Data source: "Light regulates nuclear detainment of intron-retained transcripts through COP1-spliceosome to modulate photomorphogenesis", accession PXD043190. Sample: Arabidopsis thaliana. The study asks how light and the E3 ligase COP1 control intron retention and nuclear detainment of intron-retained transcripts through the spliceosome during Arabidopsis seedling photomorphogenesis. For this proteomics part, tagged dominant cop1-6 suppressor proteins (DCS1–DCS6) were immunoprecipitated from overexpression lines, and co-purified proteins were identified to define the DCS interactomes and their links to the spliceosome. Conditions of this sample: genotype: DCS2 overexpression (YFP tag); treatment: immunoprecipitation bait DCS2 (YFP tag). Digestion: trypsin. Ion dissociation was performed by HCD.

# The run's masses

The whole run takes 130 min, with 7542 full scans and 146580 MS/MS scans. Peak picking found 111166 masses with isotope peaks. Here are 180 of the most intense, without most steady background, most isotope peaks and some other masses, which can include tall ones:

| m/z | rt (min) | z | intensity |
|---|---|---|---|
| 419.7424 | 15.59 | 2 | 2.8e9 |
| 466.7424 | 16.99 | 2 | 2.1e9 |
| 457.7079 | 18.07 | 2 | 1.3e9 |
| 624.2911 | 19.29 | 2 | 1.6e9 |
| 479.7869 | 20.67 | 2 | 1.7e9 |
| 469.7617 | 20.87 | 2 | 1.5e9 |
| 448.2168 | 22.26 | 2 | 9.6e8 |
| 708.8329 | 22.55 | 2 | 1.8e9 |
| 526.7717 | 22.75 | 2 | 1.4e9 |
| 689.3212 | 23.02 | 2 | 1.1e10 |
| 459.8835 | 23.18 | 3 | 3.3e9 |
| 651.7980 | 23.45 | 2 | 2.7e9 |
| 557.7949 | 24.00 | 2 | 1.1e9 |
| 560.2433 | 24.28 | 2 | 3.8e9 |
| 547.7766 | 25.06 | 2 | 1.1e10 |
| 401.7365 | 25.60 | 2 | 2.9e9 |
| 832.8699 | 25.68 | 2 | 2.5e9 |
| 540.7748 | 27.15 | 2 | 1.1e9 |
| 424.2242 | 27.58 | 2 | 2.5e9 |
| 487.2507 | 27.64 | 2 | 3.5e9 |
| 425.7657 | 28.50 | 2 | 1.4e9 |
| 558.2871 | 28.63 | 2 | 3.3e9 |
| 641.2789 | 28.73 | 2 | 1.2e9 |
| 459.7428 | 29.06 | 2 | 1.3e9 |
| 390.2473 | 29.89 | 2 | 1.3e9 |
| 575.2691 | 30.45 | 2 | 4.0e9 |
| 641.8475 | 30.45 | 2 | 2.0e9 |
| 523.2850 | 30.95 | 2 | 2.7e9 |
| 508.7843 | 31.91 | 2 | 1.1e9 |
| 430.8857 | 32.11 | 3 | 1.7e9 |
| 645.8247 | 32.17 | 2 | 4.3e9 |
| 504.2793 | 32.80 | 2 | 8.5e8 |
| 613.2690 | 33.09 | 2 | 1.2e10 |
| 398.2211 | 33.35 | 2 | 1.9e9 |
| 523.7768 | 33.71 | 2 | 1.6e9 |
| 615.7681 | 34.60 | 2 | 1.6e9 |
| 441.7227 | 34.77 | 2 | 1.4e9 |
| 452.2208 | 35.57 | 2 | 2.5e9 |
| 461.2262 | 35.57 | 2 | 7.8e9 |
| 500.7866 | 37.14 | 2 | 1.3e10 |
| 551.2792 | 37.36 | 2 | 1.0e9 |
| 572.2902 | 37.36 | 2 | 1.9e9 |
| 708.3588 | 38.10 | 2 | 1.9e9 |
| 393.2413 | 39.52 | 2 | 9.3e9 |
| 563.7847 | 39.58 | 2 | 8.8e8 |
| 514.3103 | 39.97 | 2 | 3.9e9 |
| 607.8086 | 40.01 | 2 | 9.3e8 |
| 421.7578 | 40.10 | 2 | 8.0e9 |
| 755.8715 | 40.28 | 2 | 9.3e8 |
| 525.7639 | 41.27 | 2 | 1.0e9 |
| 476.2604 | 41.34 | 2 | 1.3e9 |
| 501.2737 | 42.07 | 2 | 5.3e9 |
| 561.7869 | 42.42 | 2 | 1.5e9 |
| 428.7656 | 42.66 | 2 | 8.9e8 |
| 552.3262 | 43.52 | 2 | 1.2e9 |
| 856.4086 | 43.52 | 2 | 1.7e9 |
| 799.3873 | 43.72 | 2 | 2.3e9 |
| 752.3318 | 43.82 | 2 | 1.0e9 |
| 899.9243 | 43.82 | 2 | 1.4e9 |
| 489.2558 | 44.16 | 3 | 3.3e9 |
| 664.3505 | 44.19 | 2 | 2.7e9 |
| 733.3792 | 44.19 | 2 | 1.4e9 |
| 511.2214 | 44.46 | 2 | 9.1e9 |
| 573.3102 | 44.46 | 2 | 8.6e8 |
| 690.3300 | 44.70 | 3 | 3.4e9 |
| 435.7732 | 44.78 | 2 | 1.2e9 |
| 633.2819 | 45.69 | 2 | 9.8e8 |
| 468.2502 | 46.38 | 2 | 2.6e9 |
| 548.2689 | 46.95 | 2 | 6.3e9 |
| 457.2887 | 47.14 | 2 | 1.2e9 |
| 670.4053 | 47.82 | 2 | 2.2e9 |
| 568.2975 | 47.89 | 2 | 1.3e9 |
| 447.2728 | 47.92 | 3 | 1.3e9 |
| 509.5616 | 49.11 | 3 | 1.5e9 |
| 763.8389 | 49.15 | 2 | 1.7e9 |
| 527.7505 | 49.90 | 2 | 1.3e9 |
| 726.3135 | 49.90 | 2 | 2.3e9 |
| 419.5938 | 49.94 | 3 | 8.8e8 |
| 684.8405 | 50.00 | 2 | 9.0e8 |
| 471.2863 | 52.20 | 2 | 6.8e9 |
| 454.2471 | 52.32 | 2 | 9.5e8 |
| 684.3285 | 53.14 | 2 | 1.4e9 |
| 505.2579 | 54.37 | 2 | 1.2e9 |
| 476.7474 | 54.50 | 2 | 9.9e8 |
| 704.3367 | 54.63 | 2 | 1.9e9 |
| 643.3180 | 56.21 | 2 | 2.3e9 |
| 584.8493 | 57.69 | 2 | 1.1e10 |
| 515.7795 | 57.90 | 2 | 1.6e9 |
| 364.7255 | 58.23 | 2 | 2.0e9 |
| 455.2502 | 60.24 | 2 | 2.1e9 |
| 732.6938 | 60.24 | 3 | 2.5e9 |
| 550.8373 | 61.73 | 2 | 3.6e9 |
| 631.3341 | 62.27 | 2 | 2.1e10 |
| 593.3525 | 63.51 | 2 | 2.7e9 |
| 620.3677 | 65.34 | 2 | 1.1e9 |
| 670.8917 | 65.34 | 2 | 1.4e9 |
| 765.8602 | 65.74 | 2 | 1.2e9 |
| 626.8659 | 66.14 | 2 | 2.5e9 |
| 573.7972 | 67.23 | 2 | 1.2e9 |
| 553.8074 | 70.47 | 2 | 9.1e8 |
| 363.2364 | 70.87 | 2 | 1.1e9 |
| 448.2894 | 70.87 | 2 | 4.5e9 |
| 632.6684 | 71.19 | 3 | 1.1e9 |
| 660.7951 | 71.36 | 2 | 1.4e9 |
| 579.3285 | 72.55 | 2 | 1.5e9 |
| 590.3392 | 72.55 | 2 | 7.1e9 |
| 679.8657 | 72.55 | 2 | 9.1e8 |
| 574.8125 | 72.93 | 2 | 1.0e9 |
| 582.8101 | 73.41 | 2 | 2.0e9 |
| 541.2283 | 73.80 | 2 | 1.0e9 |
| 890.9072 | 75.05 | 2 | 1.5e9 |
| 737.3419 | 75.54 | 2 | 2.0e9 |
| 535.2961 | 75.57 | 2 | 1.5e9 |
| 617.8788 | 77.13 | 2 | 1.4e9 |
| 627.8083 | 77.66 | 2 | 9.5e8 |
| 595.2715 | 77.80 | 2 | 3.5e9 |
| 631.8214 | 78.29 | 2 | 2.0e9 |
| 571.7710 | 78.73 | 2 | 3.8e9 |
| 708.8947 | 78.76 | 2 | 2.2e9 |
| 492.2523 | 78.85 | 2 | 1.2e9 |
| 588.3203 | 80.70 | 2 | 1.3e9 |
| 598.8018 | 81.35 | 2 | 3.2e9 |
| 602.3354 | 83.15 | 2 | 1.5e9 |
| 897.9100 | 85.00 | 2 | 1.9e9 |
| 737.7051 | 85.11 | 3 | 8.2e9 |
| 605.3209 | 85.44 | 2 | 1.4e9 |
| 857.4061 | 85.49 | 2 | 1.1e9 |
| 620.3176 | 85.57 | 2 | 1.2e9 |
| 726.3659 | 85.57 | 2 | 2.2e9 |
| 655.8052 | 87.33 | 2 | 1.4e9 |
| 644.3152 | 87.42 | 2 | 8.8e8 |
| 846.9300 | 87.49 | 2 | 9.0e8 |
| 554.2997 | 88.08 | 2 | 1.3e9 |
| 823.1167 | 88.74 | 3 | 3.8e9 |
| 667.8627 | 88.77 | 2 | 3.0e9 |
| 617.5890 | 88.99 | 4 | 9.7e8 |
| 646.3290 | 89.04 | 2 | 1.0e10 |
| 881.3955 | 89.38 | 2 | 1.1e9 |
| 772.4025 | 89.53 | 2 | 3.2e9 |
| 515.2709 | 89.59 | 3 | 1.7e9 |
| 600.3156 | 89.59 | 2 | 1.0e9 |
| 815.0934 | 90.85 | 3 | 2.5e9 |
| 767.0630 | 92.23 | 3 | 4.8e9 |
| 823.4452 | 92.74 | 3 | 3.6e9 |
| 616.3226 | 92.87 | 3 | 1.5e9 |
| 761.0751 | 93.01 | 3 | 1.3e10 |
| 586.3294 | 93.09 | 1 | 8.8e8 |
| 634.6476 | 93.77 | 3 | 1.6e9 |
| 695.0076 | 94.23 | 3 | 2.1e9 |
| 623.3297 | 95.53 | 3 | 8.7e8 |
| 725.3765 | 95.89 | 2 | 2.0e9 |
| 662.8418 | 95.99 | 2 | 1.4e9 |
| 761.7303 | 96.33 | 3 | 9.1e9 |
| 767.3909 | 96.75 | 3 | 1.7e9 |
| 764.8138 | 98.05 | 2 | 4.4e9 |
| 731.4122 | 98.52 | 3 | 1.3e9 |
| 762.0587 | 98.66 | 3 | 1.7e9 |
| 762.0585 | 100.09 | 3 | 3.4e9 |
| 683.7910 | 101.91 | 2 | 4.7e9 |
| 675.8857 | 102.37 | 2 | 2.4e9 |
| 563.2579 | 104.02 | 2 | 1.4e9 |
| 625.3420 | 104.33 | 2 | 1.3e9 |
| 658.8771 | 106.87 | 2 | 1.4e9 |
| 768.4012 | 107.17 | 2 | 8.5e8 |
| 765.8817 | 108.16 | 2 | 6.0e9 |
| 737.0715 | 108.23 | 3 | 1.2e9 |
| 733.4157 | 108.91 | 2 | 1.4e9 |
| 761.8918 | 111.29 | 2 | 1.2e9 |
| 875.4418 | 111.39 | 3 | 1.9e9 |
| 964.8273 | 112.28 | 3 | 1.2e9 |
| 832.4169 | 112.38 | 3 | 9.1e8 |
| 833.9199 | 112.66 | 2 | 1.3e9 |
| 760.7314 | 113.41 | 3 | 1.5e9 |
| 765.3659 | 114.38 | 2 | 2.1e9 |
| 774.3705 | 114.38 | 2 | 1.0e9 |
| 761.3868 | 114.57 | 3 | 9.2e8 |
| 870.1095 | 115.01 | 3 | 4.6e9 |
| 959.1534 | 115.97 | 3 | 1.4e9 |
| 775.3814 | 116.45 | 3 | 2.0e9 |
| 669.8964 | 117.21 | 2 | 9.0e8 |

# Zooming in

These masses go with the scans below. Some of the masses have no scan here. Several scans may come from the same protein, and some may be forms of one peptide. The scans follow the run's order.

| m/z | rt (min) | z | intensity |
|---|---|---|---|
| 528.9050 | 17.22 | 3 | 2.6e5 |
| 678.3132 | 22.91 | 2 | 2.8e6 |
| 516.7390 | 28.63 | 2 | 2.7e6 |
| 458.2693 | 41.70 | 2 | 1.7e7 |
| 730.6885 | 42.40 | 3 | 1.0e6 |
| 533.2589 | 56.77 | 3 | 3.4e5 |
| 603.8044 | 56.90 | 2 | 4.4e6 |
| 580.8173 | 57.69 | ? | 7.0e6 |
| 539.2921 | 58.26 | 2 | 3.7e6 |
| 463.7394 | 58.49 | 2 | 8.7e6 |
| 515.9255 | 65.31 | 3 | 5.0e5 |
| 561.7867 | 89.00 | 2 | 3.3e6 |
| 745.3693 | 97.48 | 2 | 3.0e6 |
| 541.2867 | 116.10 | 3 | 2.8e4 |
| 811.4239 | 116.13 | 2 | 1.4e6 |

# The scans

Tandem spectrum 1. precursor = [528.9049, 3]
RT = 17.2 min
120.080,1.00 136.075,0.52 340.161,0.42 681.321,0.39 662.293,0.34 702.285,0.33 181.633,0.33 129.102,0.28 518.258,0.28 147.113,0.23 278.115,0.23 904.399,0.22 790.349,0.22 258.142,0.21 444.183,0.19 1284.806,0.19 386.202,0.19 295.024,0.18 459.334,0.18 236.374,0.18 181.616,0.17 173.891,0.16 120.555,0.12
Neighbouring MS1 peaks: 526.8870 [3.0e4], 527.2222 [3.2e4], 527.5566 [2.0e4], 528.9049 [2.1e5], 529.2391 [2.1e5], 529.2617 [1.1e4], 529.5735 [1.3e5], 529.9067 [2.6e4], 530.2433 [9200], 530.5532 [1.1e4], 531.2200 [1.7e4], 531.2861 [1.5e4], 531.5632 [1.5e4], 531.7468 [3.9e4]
Shortlist: {"FDRENQNYNEQK": 0.90}
Peak identities: 120.08 -> immonium F, 129.10 -> y(1)-H2O, 136.08 -> immonium Y, 147.11 -> y(1), 258.14 -> y(2)-NH3, 278.12 -> internal-NY, 386.20 -> y(3)-H2O, 444.18 -> b(7)-NH3^2+, 518.26 -> y(4), 662.29 -> b(5), 681.32 -> y(5), 790.35 -> b(6), 904.40 -> b(7)

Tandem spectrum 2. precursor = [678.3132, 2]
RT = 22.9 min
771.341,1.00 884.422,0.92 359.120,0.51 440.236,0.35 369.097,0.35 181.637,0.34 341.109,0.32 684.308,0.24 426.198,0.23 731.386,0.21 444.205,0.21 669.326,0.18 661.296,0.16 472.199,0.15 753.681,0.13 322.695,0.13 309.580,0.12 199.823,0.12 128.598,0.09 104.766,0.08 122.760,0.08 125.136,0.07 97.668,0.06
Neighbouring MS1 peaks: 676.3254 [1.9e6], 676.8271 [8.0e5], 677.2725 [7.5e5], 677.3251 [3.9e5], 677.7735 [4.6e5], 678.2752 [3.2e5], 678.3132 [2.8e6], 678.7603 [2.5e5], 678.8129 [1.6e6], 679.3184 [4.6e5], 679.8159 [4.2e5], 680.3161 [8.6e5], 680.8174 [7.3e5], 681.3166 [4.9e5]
Shortlist: {"EDNIISEDHQR": 0.99}
Peak identities: 341.11 -> b(3)-H2O, 359.12 -> b(3), 440.24 -> y(3), 472.20 -> b(4), 684.31 -> y(5), 771.34 -> y(6), 884.42 -> y(7)

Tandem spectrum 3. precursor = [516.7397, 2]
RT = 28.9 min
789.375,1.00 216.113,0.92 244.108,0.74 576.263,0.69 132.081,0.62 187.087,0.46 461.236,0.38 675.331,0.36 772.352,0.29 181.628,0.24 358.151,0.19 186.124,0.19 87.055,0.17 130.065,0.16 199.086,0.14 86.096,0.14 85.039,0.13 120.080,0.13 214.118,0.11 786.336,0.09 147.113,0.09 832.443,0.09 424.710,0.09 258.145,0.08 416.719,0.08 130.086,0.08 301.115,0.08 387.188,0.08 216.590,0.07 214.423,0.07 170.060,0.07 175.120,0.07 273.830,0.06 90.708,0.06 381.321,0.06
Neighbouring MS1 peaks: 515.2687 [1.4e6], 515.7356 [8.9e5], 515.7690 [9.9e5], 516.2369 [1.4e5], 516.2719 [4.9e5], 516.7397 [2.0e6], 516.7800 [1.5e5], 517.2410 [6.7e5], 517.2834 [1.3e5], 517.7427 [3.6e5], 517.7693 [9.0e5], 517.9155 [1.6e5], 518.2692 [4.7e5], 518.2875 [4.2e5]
Shortlist: {"GWNVDGQEK": 0.99}
Peak identities: 87.06 -> immonium N, 130.09 -> y(1)-NH3, 147.11 -> y(1), 186.12 -> internal-NV-CO, 214.12 -> internal-NV, 216.11 -> a(2), 244.11 -> b(2), 258.15 -> y(2)-H2O, 301.12 -> internal-DGQ, 358.15 -> b(3), 387.19 -> y(3)-NH3, 461.24 -> y(4), 576.26 -> y(5), 675.33 -> y(6), 772.35 -> y(7)-NH3, 789.38 -> y(7)

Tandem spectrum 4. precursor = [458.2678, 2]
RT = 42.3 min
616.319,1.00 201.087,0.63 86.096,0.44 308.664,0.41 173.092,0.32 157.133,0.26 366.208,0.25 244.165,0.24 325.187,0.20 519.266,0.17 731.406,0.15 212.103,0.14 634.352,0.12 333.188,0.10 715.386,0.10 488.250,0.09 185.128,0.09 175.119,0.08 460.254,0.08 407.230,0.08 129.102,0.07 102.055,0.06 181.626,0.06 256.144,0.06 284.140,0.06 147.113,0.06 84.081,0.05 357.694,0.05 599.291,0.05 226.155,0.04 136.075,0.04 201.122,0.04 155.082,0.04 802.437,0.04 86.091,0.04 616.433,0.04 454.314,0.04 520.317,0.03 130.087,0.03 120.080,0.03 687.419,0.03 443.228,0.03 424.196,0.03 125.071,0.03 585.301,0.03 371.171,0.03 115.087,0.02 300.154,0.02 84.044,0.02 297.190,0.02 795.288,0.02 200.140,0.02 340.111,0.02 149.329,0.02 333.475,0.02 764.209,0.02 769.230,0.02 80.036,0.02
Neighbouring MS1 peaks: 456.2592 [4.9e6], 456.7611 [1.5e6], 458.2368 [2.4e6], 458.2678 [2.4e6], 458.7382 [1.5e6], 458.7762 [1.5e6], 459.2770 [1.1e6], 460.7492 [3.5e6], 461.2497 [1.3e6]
Shortlist: {"LAPNLYPK": 0.99}
Peak identities: 84.08 -> immonium K-NH3, 86.10 -> immonium L/I, 129.10 -> y(1)-H2O, 130.09 -> y(1)-NH3, 136.08 -> immonium Y, 147.11 -> y(1), 157.13 -> a(2), 185.13 -> b(2), 226.16 -> y(2)-H2O, 244.17 -> y(2), 325.19 -> internal-PNL, 357.69 -> y(6)-NH3^2+, 366.21 -> y(6)^2+, 407.23 -> y(3), 488.25 -> internal-PNLY, 520.32 -> y(4), 585.30 -> internal-PNLYP, 634.35 -> y(5), 731.41 -> y(6), 802.44 -> y(7)
Probably co-isolated: AEVPWSAR (2+), giving 175.12 -> y(1), 201.09 -> b(2), 300.15 -> b(3), 333.19 -> y(3), 519.27 -> y(4), 616.32 -> y(5), 715.39 -> y(6)

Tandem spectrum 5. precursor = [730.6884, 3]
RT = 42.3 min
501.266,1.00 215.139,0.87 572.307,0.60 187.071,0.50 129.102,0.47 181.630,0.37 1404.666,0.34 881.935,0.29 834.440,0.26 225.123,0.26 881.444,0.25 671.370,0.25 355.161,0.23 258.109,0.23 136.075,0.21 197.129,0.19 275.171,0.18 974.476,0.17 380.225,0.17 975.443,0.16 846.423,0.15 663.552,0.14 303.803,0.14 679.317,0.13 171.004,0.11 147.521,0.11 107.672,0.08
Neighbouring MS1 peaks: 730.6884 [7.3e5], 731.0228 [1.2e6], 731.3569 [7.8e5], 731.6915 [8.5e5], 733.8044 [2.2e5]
Shortlist: {"ELGEASAKPSEQEYVAPEQK": 0.90}
Peak identities: 129.10 -> y(1)-H2O, 136.08 -> immonium Y, 187.07 -> internal-GE, 215.14 -> a(2), 225.12 -> b(2)-H2O, 258.11 -> internal-EQ, 275.17 -> y(2), 355.16 -> internal-PEQ, 501.27 -> y(4), 572.31 -> y(5), 671.37 -> y(6), 834.44 -> y(7), 881.44 -> y(16)^2+, 974.48 -> y(18)^2+, 1404.67 -> y(12)

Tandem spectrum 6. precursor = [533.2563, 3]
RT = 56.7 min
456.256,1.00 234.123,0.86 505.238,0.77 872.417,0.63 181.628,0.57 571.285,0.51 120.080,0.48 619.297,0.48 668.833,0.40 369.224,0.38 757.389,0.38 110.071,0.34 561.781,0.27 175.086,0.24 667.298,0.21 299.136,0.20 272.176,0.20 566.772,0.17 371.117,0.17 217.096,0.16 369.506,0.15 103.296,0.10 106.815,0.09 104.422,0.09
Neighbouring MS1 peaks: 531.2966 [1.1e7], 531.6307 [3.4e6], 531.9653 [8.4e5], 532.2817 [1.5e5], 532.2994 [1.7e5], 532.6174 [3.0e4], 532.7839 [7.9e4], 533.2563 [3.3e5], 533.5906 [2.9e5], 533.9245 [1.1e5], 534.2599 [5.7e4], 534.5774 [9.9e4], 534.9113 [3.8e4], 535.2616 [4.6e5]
Shortlist: {"NFVDIHDSVDSPPR": 0.99}
Peak identities: 110.07 -> immonium H, 120.08 -> immonium F, 234.12 -> a(2), 272.18 -> y(2), 369.22 -> y(3), 456.26 -> y(4), 505.24 -> y(9)^2+, 561.78 -> y(10)^2+, 571.29 -> y(5), 619.30 -> y(11)^2+, 668.83 -> y(12)^2+, 757.39 -> y(7), 872.42 -> y(8)

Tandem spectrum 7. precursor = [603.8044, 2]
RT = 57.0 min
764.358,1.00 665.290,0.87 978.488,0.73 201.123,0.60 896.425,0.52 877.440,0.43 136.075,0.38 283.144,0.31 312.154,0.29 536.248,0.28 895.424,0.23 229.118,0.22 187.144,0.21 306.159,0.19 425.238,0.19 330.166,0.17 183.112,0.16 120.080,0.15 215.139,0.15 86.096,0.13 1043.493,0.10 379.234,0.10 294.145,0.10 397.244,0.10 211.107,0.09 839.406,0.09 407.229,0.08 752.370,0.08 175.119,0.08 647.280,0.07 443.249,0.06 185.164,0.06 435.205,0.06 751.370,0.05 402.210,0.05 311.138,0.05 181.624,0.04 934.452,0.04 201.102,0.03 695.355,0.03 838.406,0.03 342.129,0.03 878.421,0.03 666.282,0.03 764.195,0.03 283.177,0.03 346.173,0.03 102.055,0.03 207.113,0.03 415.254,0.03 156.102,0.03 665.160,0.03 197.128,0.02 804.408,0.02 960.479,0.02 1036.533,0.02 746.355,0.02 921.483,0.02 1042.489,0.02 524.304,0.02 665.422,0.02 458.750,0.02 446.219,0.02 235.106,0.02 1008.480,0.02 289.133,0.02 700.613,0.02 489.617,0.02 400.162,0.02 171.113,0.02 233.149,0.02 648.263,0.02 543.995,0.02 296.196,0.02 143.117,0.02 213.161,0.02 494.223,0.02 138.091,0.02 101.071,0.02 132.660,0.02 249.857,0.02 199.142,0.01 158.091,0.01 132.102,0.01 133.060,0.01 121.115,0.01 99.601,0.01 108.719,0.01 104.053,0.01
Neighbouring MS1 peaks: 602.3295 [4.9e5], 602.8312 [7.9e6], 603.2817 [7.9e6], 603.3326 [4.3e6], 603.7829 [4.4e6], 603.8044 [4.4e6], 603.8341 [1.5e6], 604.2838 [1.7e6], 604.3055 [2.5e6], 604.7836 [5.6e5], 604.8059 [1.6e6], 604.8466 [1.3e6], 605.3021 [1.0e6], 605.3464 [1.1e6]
Shortlist: {"EVTLVETEMR": 0.99}
Peak identities: 86.10 -> immonium L/I, 102.06 -> a(1), 104.05 -> immonium M, 158.09 -> y(1)-NH3, 175.12 -> y(1), 185.16 -> internal-LV-CO, 187.14 -> internal-TL-CO, 197.13 -> internal-TL-H2O, 201.12 -> a(2), 211.11 -> b(2)-H2O, 213.16 -> internal-LV, 215.14 -> internal-TL, 229.12 -> b(2), 289.13 -> y(2)-NH3, 306.16 -> y(2), 312.15 -> b(3)-H2O, 330.17 -> b(3), 415.25 -> a(4), 425.24 -> b(4)-H2O, 435.21 -> y(3), 443.25 -> b(4), 524.30 -> b(5)-H2O, 536.25 -> y(4), 647.28 -> y(5)-H2O, 648.26 -> y(5)-NH3, 665.29 -> y(5), 746.36 -> y(6)-H2O, 764.36 -> y(6), 877.44 -> y(7), 960.48 -> y(8)-H2O, 978.49 -> y(8)

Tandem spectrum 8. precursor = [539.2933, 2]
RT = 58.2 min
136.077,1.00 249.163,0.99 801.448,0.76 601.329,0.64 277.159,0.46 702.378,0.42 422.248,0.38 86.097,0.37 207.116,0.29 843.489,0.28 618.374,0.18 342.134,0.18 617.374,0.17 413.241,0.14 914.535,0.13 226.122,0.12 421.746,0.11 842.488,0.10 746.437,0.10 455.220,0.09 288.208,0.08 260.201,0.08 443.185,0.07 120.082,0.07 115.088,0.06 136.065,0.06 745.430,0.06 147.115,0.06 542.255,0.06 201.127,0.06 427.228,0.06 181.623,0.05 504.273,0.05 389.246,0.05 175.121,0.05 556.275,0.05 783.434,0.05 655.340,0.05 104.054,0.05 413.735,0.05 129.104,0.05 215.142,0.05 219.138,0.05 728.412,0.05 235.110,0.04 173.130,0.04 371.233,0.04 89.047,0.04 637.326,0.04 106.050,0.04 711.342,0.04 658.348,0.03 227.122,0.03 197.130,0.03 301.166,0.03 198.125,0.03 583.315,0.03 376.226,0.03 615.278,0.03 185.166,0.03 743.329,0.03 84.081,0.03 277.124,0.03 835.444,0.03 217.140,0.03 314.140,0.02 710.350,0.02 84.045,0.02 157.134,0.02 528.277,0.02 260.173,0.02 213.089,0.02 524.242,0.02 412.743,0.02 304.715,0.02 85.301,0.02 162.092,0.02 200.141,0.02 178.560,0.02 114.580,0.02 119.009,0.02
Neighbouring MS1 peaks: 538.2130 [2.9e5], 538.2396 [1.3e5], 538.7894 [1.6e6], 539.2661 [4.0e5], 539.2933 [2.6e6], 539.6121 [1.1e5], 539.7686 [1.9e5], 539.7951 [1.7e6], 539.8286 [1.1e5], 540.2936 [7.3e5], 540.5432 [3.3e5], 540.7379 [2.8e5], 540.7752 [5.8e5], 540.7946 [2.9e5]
Shortlist: {"YLVTPDEIK": 0.99}
Peak identities: 84.05 -> immonium E-H2O, 84.08 -> immonium K-NH3, 86.10 -> immonium L/I, 129.10 -> y(1)-H2O, 136.08 -> immonium Y, 147.12 -> y(1), 173.13 -> internal-VT-CO, 201.13 -> internal-VT, 213.09 -> internal-PD, 249.16 -> a(2), 260.20 -> y(2), 277.16 -> b(2), 301.17 -> y(5)^2+, 314.14 -> internal-TPD, 342.13 -> internal-PDE, 371.23 -> y(3)-H2O, 376.23 -> b(3), 389.25 -> y(3), 443.19 -> internal-TPDE, 455.22 -> internal-PDEI, 504.27 -> y(4), 583.32 -> y(5)-H2O, 601.33 -> y(5), 702.38 -> y(6), 783.43 -> y(7)-H2O, 801.45 -> y(7), 914.54 -> y(8)

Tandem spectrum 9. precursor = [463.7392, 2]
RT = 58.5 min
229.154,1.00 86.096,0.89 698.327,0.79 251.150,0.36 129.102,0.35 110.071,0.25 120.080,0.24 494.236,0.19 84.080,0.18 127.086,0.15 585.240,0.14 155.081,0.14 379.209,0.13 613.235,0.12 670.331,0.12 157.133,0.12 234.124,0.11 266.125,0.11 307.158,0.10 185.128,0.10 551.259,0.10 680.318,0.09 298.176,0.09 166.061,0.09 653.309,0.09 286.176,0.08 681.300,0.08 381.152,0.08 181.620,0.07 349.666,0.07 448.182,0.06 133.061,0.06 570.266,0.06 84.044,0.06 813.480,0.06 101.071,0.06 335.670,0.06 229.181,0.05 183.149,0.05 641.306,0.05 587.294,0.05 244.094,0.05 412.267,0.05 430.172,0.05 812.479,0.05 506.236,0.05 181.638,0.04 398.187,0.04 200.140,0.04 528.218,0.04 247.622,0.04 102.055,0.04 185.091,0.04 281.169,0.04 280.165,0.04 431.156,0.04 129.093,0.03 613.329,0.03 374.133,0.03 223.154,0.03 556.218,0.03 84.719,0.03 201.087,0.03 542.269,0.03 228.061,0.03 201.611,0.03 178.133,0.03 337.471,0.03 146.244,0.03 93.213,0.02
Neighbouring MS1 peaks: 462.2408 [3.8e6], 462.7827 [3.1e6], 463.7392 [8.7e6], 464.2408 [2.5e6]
Shortlist: {"LHQDFGPL": 0.98}
Peak identities: 84.04 -> immonium Q-NH3, 86.10 -> immonium L/I, 101.07 -> immonium Q, 110.07 -> immonium H, 120.08 -> immonium F, 127.09 -> internal-GP-CO, 155.08 -> internal-GP, 223.15 -> a(2), 229.15 -> y(2), 244.09 -> internal-QD, 247.62 -> b(4)^2+, 251.15 -> b(2), 266.13 -> internal-HQ, 286.18 -> y(3), 349.67 -> b(6)^2+, 379.21 -> b(3), 381.15 -> internal-HQD, 448.18 -> internal-QDFG, 494.24 -> b(4), 528.22 -> internal-HQDF, 641.31 -> b(5), 670.33 -> a(6), 680.32 -> b(6)-H2O, 681.30 -> b(6)-NH3, 698.33 -> b(6)

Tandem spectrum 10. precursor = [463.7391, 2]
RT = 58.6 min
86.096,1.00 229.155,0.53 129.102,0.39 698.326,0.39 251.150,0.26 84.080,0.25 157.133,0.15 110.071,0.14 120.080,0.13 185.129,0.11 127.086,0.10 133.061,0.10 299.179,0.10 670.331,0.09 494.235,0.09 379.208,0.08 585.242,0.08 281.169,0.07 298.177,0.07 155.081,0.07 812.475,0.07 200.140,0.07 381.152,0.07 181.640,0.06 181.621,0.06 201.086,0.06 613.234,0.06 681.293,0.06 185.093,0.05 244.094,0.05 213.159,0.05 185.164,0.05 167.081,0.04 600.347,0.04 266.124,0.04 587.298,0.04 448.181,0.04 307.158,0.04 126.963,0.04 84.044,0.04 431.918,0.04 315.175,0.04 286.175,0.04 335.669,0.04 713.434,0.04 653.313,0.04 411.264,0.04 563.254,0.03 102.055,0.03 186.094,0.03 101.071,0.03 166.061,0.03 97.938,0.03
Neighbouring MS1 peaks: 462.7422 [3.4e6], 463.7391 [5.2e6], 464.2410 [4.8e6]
The same precursor as scan 9 and at about the same time. Recurring here: scan 9's b(2), b(3), b(4), b(6), y(2) and y(3).
Shortlist: {"LHQDFGPL": 0.95}
Peak identities: 84.04 -> immonium Q-NH3, 86.10 -> immonium L/I, 101.07 -> immonium Q, 110.07 -> immonium H, 120.08 -> immonium F, 127.09 -> internal-GP-CO, 155.08 -> internal-GP, 229.16 -> y(2), 244.09 -> internal-QD, 251.15 -> b(2), 266.12 -> internal-HQ, 286.18 -> y(3), 379.21 -> b(3), 381.15 -> internal-HQD, 448.18 -> internal-QDFG, 494.24 -> b(4), 670.33 -> a(6), 681.29 -> b(6)-NH3, 698.33 -> b(6)

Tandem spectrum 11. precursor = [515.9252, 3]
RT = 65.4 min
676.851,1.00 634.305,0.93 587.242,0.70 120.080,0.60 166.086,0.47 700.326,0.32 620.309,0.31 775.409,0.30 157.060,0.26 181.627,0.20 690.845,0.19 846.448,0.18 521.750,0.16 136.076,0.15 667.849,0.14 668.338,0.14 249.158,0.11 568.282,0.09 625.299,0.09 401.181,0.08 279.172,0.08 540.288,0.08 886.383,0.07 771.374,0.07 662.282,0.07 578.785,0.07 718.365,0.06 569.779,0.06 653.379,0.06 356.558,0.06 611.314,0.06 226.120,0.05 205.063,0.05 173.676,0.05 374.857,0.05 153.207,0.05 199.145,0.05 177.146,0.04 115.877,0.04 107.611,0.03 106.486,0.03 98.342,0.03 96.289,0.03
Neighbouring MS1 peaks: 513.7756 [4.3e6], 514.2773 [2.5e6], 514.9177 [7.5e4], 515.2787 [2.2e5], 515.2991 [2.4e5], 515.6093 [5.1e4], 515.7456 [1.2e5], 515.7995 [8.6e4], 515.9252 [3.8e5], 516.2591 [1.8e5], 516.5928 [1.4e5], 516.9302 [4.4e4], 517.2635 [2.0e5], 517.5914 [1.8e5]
Shortlist: {"ERDADLADRPQLF": 0.99}
Peak identities: 120.08 -> immonium F, 166.09 -> y(1), 226.12 -> internal-PQ, 279.17 -> y(2), 401.18 -> b(3), 521.75 -> b(9)^2+, 587.24 -> b(5), 625.30 -> b(11)-H2O^2+, 634.31 -> b(11)^2+, 690.85 -> b(12)^2+, 700.33 -> b(6), 775.41 -> y(6), 846.45 -> y(7), 886.38 -> b(8)

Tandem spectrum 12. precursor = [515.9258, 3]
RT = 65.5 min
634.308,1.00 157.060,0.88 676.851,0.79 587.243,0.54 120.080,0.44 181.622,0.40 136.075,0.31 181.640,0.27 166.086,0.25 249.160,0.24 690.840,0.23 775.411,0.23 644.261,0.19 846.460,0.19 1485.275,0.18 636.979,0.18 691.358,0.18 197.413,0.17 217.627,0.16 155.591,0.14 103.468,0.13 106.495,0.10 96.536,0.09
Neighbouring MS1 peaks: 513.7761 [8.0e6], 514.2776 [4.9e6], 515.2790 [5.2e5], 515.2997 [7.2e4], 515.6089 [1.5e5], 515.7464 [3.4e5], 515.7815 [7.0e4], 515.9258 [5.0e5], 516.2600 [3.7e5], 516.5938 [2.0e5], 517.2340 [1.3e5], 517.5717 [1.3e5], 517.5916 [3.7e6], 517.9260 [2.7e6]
The same precursor as scan 11 and at about the same time. The peaks in common include that scan's b(5), b(11)^2+, b(12)^2+, y(1), y(6) and y(7).
Shortlist: {"ERDADLADRPQLF": 0.90}
Peak identities: 120.08 -> immonium F, 166.09 -> y(1), 587.24 -> b(5), 634.31 -> b(11)^2+, 690.84 -> b(12)^2+, 775.41 -> y(6), 846.46 -> y(7)

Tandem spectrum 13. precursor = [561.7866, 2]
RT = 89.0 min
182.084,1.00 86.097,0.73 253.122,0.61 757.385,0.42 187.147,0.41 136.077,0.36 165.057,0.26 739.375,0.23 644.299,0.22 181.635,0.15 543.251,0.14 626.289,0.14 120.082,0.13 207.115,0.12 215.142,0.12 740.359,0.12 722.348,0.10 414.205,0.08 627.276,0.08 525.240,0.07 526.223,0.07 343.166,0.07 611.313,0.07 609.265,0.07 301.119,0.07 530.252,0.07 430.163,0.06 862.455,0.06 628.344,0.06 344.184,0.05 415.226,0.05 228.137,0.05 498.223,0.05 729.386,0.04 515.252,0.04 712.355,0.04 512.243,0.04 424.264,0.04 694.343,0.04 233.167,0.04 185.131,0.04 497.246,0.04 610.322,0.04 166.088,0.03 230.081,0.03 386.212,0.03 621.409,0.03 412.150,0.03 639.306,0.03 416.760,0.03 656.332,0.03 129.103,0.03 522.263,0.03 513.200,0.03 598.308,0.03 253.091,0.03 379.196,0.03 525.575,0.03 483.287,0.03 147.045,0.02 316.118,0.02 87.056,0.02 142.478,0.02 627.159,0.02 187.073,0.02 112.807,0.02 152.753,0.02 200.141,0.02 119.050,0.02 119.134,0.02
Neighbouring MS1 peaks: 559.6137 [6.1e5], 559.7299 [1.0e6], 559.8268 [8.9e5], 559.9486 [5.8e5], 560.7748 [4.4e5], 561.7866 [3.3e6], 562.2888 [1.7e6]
Shortlist: {"TIEADNLIAY": 0.99}
Peak identities: 86.10 -> immonium L/I, 87.06 -> immonium N, 136.08 -> immonium Y, 182.08 -> y(1), 185.13 -> internal-IA, 187.07 -> internal-AD, 187.15 -> a(2), 200.14 -> internal-NL-CO, 215.14 -> b(2), 228.14 -> internal-NL, 230.08 -> internal-DN, 253.12 -> y(2), 301.12 -> internal-ADN, 316.12 -> internal-EAD, 343.17 -> internal-DNL, 344.18 -> b(3), 414.21 -> internal-ADNL, 415.23 -> b(4), 430.16 -> internal-EADN, 512.24 -> b(5)-H2O, 530.25 -> b(5), 626.29 -> b(6)-H2O, 627.28 -> b(6)-NH3, 644.30 -> b(6), 729.39 -> a(7), 739.38 -> b(7)-H2O, 740.36 -> b(7)-NH3, 757.39 -> b(7)

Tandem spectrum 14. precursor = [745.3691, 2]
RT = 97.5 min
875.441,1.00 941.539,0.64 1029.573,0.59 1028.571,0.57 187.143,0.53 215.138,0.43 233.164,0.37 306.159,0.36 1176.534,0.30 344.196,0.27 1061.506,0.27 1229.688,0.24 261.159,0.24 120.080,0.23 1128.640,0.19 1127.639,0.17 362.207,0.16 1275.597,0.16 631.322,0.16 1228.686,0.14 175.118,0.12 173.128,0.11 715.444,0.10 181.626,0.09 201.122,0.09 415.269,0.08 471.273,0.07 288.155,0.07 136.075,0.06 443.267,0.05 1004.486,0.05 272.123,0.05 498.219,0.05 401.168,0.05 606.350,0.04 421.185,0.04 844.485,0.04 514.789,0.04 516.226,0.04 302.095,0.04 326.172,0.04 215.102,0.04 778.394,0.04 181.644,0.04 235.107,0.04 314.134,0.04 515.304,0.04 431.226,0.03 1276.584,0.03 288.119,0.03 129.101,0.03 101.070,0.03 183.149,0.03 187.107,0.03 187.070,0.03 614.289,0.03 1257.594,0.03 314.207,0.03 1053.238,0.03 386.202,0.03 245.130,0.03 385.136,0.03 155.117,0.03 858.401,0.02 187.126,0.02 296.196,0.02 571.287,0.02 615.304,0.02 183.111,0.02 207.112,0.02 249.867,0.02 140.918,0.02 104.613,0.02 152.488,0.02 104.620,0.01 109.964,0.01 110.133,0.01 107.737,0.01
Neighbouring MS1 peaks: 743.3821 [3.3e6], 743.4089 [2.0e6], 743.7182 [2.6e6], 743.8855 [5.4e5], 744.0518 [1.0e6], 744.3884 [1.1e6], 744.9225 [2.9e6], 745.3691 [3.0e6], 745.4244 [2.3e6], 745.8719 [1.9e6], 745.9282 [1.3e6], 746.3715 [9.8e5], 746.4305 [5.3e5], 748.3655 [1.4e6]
Shortlist: {"TLVDGEPFPLDMR": 0.99}
Peak identities: 120.08 -> immonium F, 175.12 -> y(1), 187.07 -> internal-GE, 187.11 -> internal-VD-CO, 187.14 -> a(2), 215.10 -> internal-VD, 215.14 -> b(2), 272.12 -> internal-VDG, 296.20 -> b(3)-H2O, 302.10 -> internal-DGE, 306.16 -> y(2), 314.21 -> b(3), 326.17 -> internal-PLD, 401.17 -> internal-VDGE, 421.19 -> y(3), 614.29 -> y(5)-NH3, 631.32 -> y(5), 778.39 -> y(6), 875.44 -> y(7), 1004.49 -> y(8), 1061.51 -> y(9), 1176.53 -> y(10), 1257.59 -> y(11)-H2O, 1275.60 -> y(11)

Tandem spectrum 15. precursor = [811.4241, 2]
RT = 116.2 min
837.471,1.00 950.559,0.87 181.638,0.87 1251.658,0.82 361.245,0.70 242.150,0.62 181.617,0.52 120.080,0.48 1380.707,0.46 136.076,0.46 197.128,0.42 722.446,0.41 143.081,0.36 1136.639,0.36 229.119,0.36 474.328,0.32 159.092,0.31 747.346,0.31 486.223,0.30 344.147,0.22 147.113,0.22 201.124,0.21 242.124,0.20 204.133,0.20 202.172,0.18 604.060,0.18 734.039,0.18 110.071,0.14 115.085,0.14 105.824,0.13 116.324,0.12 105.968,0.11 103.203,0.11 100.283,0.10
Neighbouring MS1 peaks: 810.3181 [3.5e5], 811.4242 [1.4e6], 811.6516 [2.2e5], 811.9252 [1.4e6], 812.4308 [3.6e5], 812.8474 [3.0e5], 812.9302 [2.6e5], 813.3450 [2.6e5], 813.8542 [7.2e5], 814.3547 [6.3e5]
Shortlist: {"AAVEDWLDTFITLK": 0.99}
Peak identities: 115.09 -> a(2), 120.08 -> immonium F, 143.08 -> b(2), 147.11 -> y(1), 159.09 -> immonium W, 201.12 -> internal-VE-CO, 229.12 -> internal-VE, 242.15 -> b(3), 344.15 -> internal-VED, 361.25 -> y(3), 474.33 -> y(4), 486.22 -> b(5), 722.45 -> y(6), 837.47 -> y(7), 950.56 -> y(8), 1136.64 -> y(9), 1251.66 -> y(10), 1380.71 -> y(11)

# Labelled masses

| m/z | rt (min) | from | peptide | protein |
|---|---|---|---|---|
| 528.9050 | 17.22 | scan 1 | FDRENQNYNEQK | hypothetical protein (A0A7G2F6T4) |
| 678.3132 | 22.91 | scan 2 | EDNIISEDHQR | MES2 |
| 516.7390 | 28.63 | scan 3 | GWNVDGQEK | CYP79F1 |
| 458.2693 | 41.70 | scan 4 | LAPNLYPK | CYP79F1 |
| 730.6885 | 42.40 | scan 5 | ELGEASAKPSEQEYVAPEQK | hypothetical protein (A0A7G2F6T4) |
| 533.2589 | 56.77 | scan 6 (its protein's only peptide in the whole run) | NFVDIHDSVDSPPR | MOP9.8 (rests on one peptide) |
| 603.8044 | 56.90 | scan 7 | EVTLVETEMR | CYP79F1 (or a close relative) |
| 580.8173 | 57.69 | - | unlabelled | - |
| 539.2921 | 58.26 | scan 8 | YLVTPDEIK | CYP79F1 (or a close relative) |
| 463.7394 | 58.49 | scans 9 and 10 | LHQDFGPL | CYP79F1 |
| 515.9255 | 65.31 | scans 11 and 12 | ERDADLADRPQLF | CYP79F1 |
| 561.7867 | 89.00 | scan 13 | TIEADNLIAY | CYP79F1 (or a close relative) |
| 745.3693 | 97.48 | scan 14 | TLVDGEPFPLDMR | ACLA-3 |
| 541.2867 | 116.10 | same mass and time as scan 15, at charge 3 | AAVEDWLDTFITLK | CYP79F1 (or a close relative) |
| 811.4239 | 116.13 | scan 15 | AAVEDWLDTFITLK | CYP79F1 (or a close relative) |

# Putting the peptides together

- Scans 1 and 5: 2 peptides of hypothetical protein (AT9943_LOCUS18664, A0A7G2F6T4). These scans cover residues 258-269 and 443-462 of its 966 residues.
- Scans 3, 4, 7, 8, 9, 10, 11, 12, 13 and 15: 8 peptides of Dihomomethionine N-hydroxylase (CYP79F1, Q949U1). These scans cover residues 107-119, 165-174, 254-262, 293-306, 312-320, 453-462, 498-505 and 528-535 of its 538 residues. 4 of the peptides could also come from a close relative.